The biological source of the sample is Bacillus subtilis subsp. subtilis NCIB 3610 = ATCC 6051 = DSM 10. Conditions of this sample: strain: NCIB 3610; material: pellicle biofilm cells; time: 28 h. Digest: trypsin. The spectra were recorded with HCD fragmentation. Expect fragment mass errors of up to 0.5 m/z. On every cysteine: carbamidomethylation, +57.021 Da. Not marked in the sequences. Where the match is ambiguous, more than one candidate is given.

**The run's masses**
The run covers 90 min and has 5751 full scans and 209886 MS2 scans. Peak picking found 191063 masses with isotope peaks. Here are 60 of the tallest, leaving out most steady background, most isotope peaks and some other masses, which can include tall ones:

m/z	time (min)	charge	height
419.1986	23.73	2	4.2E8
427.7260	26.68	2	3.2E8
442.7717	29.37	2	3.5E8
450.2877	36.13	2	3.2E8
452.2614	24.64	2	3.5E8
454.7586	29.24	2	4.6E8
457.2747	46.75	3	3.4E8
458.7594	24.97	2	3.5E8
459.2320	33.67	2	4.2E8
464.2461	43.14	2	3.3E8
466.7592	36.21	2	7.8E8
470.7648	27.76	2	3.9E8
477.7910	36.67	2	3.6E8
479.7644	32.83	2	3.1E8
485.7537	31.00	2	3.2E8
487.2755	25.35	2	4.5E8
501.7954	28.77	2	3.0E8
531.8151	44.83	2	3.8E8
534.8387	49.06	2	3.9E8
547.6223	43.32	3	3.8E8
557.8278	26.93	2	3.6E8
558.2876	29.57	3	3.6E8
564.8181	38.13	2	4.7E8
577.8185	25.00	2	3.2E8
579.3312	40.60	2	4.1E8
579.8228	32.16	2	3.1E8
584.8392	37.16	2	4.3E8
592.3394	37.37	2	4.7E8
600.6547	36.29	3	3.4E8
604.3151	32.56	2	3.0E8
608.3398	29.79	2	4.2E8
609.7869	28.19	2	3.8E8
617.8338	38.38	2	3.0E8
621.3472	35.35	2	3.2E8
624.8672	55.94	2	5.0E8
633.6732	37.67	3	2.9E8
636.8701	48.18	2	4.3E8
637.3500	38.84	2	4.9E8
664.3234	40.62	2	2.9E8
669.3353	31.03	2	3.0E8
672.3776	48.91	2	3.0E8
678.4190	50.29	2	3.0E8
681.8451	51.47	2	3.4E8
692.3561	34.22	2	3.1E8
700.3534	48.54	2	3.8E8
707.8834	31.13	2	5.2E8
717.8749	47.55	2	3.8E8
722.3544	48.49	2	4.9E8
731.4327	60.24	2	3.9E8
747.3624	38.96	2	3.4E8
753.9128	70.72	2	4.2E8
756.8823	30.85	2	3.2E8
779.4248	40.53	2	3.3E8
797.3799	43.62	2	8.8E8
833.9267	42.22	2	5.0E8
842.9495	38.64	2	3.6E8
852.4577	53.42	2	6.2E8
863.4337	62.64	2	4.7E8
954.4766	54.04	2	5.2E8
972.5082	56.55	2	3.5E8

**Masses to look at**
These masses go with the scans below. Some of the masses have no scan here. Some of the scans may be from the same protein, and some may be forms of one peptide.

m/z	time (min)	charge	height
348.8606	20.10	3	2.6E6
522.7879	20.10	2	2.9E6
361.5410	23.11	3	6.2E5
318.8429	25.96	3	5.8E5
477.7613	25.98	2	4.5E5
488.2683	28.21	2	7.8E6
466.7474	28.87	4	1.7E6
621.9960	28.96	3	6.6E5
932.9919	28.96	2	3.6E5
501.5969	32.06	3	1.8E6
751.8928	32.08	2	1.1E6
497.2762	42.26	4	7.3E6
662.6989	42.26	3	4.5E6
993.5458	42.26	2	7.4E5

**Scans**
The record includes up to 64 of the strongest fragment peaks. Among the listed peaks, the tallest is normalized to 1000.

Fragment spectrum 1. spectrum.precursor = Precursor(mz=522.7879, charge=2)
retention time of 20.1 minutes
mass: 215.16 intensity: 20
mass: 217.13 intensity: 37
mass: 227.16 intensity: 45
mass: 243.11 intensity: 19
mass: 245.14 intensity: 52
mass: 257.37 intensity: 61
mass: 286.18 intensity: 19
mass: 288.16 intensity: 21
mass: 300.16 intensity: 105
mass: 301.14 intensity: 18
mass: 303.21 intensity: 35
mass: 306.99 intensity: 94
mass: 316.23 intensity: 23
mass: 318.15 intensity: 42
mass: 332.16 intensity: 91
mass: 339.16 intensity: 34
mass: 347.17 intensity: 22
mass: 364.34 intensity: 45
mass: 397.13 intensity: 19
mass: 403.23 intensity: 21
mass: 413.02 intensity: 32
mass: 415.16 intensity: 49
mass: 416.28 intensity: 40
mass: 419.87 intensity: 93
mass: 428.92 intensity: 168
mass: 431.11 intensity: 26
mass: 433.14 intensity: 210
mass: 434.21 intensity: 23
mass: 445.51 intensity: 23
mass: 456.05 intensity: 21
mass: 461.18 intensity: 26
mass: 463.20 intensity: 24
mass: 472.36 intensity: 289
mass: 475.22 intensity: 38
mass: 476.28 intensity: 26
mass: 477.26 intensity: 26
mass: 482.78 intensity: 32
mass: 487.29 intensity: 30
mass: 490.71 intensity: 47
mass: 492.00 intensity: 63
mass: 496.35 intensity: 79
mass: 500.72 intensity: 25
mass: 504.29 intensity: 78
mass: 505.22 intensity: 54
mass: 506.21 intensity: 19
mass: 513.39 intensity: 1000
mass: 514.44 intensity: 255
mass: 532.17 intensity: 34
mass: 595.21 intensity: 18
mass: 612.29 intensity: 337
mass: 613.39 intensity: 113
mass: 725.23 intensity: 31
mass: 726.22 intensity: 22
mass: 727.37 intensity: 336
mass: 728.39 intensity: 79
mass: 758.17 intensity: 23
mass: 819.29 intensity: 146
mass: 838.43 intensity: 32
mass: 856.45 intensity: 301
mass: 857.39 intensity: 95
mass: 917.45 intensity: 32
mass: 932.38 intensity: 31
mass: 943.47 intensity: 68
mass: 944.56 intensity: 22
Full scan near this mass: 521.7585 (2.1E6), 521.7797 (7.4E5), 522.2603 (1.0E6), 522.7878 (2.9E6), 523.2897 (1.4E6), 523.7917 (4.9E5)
Peptide: TSEDVPLKR [99%]
Source protein: 1-acyl-sn-glycerol-3-phosphate acyltransferase (plsC, O07584)
Annotated peaks: 513.39: y4; 612.29: y5; 727.37: y6; 856.45: y7; 472.36: y8++; 514.44: y4 isotope; 433.14: b4; 428.92: y7++; 613.39: y5 isotope; 300.16: b3-H2O; 857.39: y7 isotope; 306.99: y5++; 419.87: y7-H2O++; 728.39: y6 isotope; 496.35: y4-NH3; 943.47: y8; 415.16: b4-H2O; 318.15: b3; 416.28: y3; 303.21: y2; 532.17: b5; 838.43: y7-H2O; 434.21: b4 isotope; 944.56: y8 isotope; 286.18: y2-NH3

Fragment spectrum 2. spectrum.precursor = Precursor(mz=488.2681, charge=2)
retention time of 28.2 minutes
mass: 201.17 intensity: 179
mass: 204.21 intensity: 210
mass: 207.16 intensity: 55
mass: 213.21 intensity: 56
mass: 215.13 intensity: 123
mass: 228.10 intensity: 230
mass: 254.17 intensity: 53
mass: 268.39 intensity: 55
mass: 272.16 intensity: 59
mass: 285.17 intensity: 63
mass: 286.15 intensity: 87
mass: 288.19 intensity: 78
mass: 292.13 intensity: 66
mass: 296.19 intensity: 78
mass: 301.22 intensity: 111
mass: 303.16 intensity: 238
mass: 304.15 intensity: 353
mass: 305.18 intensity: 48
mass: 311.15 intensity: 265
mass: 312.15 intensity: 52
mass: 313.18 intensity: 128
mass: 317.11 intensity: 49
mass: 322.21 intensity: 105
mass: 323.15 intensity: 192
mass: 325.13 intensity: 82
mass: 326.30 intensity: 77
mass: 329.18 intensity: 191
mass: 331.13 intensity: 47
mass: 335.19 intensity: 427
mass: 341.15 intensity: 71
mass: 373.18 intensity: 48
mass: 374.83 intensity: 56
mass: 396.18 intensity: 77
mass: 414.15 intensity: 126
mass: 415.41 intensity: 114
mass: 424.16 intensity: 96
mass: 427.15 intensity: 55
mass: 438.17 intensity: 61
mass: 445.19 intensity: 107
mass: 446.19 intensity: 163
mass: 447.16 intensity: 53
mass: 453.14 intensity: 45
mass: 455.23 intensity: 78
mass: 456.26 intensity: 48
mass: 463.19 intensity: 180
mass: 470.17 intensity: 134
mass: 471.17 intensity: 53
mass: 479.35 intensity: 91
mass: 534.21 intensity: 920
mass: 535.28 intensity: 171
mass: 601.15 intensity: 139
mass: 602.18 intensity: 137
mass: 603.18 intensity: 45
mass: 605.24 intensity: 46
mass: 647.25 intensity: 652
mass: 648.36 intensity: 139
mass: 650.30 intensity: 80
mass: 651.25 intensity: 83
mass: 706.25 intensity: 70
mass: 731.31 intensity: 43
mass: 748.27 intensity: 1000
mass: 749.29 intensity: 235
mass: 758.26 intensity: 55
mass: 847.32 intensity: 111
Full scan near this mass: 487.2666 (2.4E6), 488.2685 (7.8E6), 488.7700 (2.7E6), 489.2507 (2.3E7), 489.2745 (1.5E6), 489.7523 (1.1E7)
Peptide: GAVTIAQMGK [99%]
Source protein: 1-acyl-sn-glycerol-3-phosphate acyltransferase (plsC, O07584)
Annotated peaks: 748.27: y7; 534.21: y5; 647.25: y6; 335.19: y3; 311.15: b4-H2O; 749.29: y7 isotope; 228.10: b3; 204.21: y2; 329.18: b4; 463.19: y4; 535.28: y5 isotope; 446.19: y4-NH3; 648.36: y6 isotope; 847.32: y8; 301.22: a4; 445.19: y4-H2O; 424.16: b5-H2O or y8++; 479.35: p-H2O++; 374.83: y7++; 447.16: y4-NH3 isotope; 317.11: y3-H2O; 731.31: y7-NH3

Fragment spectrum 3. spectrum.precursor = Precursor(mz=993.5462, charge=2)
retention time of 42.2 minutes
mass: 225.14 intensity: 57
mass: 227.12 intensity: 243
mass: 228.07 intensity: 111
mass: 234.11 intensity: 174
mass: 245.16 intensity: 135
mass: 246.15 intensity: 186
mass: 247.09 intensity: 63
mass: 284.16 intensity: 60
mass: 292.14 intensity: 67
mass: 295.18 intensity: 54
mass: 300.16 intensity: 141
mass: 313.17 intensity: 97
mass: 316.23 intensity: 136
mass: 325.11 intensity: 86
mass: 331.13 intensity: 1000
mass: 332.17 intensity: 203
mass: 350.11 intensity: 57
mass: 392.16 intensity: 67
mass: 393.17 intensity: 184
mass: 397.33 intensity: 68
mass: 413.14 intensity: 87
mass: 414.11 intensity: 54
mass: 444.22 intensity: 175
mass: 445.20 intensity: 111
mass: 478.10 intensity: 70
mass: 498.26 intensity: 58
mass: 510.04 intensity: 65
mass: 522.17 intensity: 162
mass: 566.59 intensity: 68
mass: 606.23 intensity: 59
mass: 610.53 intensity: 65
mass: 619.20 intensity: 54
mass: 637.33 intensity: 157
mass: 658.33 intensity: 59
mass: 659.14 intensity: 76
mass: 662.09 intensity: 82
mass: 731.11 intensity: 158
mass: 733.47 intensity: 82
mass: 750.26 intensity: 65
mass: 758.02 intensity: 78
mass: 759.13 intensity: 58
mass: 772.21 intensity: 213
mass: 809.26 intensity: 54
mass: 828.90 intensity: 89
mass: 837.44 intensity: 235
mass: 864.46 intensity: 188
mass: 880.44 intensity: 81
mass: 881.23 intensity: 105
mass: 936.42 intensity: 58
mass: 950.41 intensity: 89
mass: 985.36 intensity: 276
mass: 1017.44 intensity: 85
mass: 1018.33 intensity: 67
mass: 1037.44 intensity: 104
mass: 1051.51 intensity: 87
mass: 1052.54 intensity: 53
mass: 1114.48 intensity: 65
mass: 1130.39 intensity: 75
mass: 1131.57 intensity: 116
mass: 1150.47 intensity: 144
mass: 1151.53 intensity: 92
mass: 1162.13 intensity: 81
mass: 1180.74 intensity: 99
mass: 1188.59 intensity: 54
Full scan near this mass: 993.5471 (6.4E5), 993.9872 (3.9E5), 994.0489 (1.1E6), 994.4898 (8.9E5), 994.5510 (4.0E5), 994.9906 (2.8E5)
Peptide: LIIGEPLHQADFAHLPSK [90%]
Source protein: 1-acyl-sn-glycerol-3-phosphate acyltransferase (plsC, O07584)
Annotated peaks: 331.13: y3; 227.12: b2; 444.22: y4; 234.11: y2; 731.11: y13++; 313.17: y3-H2O; 880.44: y16++; 397.33: b4; 498.26: a5

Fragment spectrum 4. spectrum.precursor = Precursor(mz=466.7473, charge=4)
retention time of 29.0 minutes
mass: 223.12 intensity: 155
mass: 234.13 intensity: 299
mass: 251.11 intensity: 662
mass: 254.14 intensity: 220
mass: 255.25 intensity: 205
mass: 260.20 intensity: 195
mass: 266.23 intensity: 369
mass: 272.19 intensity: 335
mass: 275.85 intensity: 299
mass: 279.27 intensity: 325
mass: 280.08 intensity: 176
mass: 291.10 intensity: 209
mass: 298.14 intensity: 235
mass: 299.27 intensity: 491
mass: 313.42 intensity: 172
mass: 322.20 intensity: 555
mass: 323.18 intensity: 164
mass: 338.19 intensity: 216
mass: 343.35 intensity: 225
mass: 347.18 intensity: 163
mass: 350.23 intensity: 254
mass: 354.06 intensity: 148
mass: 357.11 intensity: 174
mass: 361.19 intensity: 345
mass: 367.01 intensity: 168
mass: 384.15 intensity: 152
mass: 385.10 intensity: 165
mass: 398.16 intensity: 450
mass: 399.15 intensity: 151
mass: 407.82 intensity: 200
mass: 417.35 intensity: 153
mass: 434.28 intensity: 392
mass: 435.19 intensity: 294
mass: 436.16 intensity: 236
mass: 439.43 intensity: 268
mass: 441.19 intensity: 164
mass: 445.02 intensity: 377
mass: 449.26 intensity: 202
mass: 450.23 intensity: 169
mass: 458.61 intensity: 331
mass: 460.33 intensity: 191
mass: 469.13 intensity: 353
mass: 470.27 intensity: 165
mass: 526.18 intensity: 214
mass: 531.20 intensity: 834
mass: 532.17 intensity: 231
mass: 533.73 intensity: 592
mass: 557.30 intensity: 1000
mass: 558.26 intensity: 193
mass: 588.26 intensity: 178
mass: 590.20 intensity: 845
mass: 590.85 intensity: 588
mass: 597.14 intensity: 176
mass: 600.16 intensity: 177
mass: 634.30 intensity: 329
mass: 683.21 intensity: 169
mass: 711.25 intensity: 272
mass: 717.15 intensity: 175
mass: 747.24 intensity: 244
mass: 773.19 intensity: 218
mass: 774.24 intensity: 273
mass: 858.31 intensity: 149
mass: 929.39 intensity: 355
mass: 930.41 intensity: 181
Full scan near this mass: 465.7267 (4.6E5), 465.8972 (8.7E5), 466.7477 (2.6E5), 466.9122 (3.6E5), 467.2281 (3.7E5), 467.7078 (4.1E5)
Peptide: IHAFPVDRENPGPSSIK [99%]
Source protein: 1-acyl-sn-glycerol-3-phosphate acyltransferase (plsC, O07584)
Annotated peaks: 590.20: b10++; 531.20: y5; 251.11: b2; 322.20: b3; 434.28: y4; 266.23: y5++; 469.13: b4 or b8++; 532.17: y5 isotope; 343.35: y7++; 260.20: y2; 588.26: y6; 600.16: y11++; 347.18: y3; 223.12: a2

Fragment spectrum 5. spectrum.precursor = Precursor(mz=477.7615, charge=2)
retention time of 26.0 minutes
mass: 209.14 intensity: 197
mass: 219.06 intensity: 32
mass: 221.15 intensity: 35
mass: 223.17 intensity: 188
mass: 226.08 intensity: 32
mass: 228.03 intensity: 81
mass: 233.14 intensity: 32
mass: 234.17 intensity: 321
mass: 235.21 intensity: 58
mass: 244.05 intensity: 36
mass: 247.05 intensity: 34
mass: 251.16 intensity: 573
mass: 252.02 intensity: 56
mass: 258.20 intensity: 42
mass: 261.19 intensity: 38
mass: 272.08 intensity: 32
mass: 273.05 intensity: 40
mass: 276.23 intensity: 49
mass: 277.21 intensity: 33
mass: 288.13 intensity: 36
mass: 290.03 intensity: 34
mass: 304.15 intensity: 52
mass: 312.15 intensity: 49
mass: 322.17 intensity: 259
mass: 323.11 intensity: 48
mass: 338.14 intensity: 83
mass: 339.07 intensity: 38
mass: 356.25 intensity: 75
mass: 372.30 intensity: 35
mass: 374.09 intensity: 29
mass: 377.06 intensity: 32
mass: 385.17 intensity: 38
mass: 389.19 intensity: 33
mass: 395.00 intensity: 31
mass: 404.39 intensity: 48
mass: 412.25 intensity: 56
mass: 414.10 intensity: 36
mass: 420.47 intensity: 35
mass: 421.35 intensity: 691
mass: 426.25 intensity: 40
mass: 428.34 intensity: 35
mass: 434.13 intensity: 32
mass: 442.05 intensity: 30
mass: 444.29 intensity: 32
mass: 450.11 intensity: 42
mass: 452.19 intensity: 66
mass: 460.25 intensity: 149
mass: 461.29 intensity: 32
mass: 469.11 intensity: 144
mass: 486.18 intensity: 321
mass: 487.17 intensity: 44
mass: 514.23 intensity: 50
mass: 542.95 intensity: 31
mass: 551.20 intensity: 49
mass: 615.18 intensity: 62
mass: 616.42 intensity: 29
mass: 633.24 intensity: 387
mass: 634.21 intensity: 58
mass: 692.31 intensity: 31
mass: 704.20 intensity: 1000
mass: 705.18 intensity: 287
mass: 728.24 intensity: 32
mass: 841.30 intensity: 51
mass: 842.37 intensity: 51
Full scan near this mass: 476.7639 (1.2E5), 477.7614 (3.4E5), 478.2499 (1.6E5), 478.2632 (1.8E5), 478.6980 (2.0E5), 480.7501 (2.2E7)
Peptide: IHAFPVDR [99%]
Source protein: 1-acyl-sn-glycerol-3-phosphate acyltransferase (plsC, O07584)
Annotated peaks: 704.20: y6; 421.35: y7++; 251.16: b2; 633.24: y5; 486.18: y4; 705.18: y6 isotope; 322.17: b3; 223.17: a2; 634.21: y5 isotope; 304.15: b3-H2O; 841.30: y7; 487.17: y4 isotope; 273.05: y2-NH3; 290.03: y2; 389.19: y3; 233.14: b2-H2O; 272.08: y2-H2O

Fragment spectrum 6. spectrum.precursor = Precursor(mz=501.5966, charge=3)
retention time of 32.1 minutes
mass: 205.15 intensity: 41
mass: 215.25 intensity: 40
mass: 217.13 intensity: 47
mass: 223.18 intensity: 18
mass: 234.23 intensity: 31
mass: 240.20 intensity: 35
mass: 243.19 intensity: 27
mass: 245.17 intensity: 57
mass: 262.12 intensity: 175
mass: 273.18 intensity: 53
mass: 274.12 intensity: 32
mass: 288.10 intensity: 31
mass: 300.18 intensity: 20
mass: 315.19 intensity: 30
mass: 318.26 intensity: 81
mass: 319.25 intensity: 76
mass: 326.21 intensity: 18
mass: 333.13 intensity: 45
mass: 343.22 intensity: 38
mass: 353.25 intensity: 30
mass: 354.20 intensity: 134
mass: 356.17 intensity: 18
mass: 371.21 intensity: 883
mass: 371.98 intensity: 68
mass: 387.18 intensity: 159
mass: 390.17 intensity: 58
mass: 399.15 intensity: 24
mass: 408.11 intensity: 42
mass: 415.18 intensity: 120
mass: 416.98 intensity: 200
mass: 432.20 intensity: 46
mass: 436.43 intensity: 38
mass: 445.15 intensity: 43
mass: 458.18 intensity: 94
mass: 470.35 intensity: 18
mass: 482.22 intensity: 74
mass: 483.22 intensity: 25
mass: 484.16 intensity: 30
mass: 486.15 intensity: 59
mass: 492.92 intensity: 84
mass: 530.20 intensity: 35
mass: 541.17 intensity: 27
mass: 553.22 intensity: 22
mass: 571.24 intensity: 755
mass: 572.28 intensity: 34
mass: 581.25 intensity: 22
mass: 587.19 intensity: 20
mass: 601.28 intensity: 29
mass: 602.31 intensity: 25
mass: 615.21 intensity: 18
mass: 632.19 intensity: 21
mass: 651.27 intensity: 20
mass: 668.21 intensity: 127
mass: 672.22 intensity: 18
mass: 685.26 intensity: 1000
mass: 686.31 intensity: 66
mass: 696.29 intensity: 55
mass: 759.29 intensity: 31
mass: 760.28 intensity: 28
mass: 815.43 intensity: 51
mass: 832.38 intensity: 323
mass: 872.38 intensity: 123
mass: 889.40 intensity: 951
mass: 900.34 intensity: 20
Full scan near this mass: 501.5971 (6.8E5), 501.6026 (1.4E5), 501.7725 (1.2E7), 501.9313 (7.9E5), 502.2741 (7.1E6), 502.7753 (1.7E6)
Peptide: ERLAAMTEALNQR [98%]
Source protein: 1-acyl-sn-glycerol-3-phosphate acyltransferase (plsC, O07584)
Annotated peaks: 371.21: a3; 262.12: b5-H2O++; 387.18: b7++; 530.20: y4; 541.17: b5

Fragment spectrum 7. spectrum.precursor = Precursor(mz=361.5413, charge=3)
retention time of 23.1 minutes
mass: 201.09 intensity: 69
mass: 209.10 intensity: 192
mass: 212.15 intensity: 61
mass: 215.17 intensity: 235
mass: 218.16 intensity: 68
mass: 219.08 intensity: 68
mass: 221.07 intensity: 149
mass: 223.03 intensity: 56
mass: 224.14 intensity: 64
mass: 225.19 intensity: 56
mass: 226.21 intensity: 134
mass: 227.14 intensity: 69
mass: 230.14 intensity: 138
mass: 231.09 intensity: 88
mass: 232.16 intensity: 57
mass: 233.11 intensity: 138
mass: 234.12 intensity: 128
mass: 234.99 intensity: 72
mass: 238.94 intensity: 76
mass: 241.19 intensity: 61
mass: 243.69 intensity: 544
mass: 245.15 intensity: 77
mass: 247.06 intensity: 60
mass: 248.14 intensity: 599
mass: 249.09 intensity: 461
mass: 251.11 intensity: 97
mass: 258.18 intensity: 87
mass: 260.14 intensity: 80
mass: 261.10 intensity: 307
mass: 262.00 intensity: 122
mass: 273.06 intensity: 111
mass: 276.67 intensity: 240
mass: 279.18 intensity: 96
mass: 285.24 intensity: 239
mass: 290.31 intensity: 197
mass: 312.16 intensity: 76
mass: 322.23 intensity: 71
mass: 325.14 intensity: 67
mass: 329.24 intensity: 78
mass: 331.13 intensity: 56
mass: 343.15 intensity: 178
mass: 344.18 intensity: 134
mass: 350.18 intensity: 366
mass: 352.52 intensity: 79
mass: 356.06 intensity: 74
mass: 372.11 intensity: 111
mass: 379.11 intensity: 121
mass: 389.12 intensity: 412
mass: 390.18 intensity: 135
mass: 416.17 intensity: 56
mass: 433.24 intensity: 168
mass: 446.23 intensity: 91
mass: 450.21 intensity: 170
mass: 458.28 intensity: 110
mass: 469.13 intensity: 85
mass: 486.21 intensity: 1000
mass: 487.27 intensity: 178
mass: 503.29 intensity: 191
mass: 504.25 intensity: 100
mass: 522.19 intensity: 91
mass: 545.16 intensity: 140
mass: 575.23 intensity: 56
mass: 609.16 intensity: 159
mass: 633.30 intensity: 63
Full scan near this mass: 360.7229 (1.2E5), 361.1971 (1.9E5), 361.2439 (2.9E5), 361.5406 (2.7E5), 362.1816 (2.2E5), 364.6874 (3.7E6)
Against scan 5, this peptide measures about 128.09 Da heavier. The peaks in common include scan 5's y3, y4 and y5. Moved by the same mass: scan 5's b2 to 379.11 (b3 here), b3 to 450.21 (b4 here).
Peptide: KIHAFPVDR [95%]
Source protein: 1-acyl-sn-glycerol-3-phosphate acyltransferase (plsC, O07584)
Annotated peaks: 486.21: y4; 243.69: y4++; 389.12: y3; 290.31: b5-H2O++ or y2; 487.27: y4 isotope; 450.21: b4; 390.18: y3 isotope; 379.11: b3; 273.06: y2-NH3; 372.11: y3-NH3; 224.14: b2-H2O; 633.30: y5

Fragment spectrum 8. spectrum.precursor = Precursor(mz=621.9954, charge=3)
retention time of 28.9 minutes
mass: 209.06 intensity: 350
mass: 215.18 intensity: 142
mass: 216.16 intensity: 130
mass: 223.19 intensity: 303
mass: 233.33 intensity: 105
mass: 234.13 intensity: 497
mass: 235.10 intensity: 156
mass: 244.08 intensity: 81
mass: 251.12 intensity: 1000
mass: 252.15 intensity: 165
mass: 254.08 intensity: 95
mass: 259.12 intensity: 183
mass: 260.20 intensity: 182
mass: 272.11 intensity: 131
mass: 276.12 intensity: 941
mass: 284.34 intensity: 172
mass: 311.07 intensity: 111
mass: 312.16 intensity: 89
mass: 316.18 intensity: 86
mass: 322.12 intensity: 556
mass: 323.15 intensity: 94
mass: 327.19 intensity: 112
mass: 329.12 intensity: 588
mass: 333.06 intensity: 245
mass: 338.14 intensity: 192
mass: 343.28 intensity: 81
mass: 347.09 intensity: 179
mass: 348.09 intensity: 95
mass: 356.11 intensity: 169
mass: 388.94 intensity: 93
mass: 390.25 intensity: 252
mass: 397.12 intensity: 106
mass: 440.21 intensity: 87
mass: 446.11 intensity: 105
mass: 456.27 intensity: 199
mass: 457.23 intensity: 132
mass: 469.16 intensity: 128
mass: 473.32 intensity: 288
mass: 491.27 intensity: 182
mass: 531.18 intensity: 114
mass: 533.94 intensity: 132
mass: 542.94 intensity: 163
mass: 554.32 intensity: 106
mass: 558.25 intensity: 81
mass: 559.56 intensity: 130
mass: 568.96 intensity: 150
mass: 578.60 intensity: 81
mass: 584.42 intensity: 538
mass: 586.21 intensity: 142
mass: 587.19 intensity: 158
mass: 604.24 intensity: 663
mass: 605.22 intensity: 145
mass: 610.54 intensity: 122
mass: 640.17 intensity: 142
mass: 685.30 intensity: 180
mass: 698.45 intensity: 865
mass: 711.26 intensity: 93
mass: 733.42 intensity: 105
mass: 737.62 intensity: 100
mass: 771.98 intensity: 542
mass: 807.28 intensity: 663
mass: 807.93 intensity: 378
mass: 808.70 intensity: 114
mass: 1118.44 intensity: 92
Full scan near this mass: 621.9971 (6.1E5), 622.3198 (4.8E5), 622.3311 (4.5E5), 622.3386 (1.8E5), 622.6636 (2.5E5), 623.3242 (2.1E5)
Same neutral mass as scan 4, in a different charge state and at about the same time. Recurring here: that scan's b2, b3, y3, y5 and y7++.
Peptide: IHAFPVDRENPGPSSIK [99%]
Source protein: 1-acyl-sn-glycerol-3-phosphate acyltransferase (plsC, O07584)
Annotated peaks: 251.12: b2; 698.45: y13++; 807.28: y15++; 329.12: y3-H2O; 322.12: b3; 771.98: y14++; 584.42: y16+++; 223.19: a2; 685.30: y7; 347.09: y3; 542.94: y10++; 469.16: b4; 531.18: y5; 343.28: y7++

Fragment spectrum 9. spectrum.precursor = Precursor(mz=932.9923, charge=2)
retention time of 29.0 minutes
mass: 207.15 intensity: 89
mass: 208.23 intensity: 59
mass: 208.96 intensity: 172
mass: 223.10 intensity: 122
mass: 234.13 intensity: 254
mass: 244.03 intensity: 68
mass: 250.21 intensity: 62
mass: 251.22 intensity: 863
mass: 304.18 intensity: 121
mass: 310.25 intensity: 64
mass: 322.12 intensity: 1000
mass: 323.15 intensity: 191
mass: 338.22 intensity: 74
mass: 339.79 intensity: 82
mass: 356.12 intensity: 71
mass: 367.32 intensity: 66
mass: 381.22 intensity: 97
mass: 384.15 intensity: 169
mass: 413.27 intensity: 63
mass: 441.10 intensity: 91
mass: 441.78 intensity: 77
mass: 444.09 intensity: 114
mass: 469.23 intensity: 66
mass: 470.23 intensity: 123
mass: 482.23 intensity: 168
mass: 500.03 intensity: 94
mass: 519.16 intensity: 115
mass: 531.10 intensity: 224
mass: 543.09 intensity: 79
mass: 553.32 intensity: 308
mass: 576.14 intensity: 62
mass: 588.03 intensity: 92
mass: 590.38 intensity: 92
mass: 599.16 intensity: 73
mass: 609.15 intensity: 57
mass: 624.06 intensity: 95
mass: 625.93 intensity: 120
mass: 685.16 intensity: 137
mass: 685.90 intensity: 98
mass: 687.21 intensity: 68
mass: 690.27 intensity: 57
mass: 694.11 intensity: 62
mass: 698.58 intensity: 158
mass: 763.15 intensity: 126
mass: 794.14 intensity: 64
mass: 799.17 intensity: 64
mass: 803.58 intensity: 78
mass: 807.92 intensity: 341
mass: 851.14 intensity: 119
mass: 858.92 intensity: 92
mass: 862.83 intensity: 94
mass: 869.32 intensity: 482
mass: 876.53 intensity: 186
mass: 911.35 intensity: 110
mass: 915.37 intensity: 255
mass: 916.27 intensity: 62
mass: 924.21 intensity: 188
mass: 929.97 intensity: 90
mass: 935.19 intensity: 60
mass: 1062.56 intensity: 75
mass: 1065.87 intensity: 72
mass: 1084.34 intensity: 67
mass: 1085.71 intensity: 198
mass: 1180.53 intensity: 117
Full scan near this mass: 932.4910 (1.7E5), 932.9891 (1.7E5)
Peptide: IHAFPVDRENPGPSSIK isolated at M+1 [60%] or IHAFPVDREN[+0.9840]PGPSSIK [35%]
A deamidated peptide is hard to tell from a heavier isotope of the unmodified one.
Source protein: 1-acyl-sn-glycerol-3-phosphate acyltransferase (plsC, O07584)
Annotated peaks (best match): 322.12: b3; 251.22: b2; 531.10: y5; 924.21: p-NH3++; 698.58: y13++; 685.16: y7; 223.10: a2; 304.18: b3-H2O; 911.35: y9-NH3; 588.03: y6; 590.38: b10++; 441.10: a4; 1084.34: y10; 469.23: b4; 799.17: y8

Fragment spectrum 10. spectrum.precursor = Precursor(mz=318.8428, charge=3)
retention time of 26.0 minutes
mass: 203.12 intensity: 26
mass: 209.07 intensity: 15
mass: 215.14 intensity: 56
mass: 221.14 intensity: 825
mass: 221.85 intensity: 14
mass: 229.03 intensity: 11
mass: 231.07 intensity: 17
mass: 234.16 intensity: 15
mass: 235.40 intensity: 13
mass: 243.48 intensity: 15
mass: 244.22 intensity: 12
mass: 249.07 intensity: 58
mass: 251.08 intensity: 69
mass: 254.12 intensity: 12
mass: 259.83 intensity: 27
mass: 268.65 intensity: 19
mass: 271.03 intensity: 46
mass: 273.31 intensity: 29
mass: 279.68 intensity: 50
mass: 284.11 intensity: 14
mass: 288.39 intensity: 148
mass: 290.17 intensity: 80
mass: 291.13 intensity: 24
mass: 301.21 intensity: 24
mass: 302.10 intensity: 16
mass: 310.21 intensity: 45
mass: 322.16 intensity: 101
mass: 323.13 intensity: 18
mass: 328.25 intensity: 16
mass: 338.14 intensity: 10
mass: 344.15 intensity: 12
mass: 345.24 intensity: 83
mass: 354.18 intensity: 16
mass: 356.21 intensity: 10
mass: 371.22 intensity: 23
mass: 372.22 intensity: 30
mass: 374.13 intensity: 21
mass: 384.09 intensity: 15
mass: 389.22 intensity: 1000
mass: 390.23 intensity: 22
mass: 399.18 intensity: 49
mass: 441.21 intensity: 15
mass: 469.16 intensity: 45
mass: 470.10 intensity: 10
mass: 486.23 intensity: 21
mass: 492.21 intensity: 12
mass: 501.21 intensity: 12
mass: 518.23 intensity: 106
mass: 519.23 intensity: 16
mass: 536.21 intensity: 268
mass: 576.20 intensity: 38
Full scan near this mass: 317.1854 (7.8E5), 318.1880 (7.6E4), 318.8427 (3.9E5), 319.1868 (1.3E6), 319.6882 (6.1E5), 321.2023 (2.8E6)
The same neutral mass as scan 5, in a different charge state and at about the same time. The peaks in common include scan 5's b2, b3, y2, y3 and y4.
Peptide: IHAFPVDR [95%]
Source protein: 1-acyl-sn-glycerol-3-phosphate acyltransferase (plsC, O07584)
Annotated peaks: 389.22: y3; 322.16: b3; 290.17: y2; 251.08: b2; 371.22: y3-H2O; 390.23: y3 isotope; 486.23: y4

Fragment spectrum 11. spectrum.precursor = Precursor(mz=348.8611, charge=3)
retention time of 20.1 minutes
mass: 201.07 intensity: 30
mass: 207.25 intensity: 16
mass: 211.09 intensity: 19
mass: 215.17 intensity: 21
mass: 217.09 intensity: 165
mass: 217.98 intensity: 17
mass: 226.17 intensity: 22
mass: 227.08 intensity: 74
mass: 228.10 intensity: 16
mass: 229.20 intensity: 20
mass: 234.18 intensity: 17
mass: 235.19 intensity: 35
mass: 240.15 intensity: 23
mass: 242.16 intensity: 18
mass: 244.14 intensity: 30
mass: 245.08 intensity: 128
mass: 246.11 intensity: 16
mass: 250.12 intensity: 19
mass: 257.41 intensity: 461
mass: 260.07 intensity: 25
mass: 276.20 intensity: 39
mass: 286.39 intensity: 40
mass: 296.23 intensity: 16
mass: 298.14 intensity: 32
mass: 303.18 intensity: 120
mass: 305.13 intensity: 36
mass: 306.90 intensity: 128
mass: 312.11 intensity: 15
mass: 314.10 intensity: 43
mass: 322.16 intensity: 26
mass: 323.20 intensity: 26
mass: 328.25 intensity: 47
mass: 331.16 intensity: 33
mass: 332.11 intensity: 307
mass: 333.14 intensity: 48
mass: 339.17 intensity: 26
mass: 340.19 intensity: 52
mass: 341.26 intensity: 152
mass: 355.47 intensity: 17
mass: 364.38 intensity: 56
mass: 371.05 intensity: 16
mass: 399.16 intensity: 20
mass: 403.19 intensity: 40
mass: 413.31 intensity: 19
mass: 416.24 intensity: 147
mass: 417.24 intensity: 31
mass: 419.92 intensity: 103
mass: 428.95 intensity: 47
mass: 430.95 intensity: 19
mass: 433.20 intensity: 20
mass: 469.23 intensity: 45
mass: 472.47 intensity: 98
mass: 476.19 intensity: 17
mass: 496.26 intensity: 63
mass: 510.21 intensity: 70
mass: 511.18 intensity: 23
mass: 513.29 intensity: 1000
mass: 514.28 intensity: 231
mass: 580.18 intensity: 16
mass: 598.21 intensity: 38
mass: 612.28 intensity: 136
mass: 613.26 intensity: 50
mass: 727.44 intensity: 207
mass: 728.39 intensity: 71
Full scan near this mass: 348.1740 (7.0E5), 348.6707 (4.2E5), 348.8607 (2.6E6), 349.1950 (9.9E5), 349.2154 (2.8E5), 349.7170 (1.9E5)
The same neutral mass as scan 1, in a different charge state and at about the same time. Shared peaks include scan 1's b4, y2, y3, y4, y5, y5++, y6 and y8++.
Peptide: TSEDVPLKR [99%]
Source protein: 1-acyl-sn-glycerol-3-phosphate acyltransferase (plsC, O07584)
Annotated peaks: 513.29: y4; 257.41: y4++; 514.28: y4 isotope; 727.44: y6; 217.09: b4++; 416.24: y3; 612.28: y5; 306.90: y5++; 303.18: y2; 419.92: y7-H2O++; 472.47: y8++; 728.39: y6 isotope; 613.26: y5 isotope; 417.24: y3 isotope; 433.20: b4

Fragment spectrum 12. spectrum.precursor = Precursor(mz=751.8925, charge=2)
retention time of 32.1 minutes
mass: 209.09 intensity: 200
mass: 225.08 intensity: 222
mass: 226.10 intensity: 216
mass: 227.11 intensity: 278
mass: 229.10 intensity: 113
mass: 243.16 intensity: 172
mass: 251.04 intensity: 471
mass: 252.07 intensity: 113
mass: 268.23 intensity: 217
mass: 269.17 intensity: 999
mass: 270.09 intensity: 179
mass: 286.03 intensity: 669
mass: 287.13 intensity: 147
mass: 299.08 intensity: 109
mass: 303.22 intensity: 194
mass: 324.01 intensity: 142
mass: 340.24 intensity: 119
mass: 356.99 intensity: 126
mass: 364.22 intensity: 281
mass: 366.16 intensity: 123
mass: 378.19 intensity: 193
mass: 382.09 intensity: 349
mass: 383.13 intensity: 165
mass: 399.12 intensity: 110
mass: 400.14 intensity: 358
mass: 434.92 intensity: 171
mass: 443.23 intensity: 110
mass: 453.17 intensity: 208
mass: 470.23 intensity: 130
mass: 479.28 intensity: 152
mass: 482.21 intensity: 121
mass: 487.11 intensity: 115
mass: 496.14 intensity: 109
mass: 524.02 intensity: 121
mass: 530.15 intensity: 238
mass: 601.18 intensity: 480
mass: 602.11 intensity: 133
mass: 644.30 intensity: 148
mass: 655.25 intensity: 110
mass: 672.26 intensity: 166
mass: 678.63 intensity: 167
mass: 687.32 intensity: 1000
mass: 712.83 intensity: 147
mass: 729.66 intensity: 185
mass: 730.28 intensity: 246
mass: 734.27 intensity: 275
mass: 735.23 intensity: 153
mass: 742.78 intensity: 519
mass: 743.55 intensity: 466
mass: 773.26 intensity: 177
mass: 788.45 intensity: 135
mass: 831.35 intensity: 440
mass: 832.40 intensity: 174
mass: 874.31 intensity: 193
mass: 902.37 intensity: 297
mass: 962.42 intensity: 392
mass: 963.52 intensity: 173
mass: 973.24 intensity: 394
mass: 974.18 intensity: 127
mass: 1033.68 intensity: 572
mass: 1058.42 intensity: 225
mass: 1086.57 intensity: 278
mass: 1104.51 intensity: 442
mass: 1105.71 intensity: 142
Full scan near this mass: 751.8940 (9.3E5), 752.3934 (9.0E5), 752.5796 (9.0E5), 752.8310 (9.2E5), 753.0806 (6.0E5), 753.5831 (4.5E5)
Peptide: ERLAAMTEALNQR [99%]
Source protein: 1-acyl-sn-glycerol-3-phosphate acyltransferase (plsC, O07584)
Annotated peaks: 687.32: y12++; 286.03: b2; 742.78: p-H2O++; 601.18: y5; 1104.51: y10; 831.35: y7; 962.42: y8; 400.14: y3-NH3; 382.09: b3-NH3; 902.37: b8; 1086.57: b10; 730.28: y6; 530.15: y4; 453.17: b4-NH3; 303.22: y2; 773.26: b7; 832.40: y7 isotope; 963.52: y8 isotope; 672.26: b6; 644.30: a6; 602.11: y5 isotope; 470.23: b4; 399.12: b3; 655.25: b6-NH3

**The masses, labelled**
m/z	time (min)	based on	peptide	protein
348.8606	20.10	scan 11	TSEDVPLKR	plsC
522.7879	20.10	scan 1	TSEDVPLKR	plsC
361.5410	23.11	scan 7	KIHAFPVDR	plsC
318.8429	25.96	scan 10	IHAFPVDR	plsC
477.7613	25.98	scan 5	IHAFPVDR	plsC
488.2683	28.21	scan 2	GAVTIAQMGK	plsC
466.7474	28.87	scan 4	IHAFPVDRENPGPSSIK	plsC
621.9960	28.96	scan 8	IHAFPVDRENPGPSSIK	plsC
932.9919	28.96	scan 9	IHAFPVDRENPGPSSIK isolated at M+1 (uncertain)	plsC
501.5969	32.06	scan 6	ERLAAMTEALNQR	plsC
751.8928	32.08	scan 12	ERLAAMTEALNQR	plsC
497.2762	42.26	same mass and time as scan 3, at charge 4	LIIGEPLHQADFAHLPSK	plsC
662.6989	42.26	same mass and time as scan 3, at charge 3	LIIGEPLHQADFAHLPSK	plsC
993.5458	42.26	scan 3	LIIGEPLHQADFAHLPSK	plsC

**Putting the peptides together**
- Scans 1, 2, 3, 4, 5, 6, 7, 8, 9, 10, 11 and 12: 7 peptides of 1-acyl-sn-glycerol-3-phosphate acyltransferase (plsC, O07584). These scans cover residues 77-94, 115-133 and 158-188 of its 199 residues.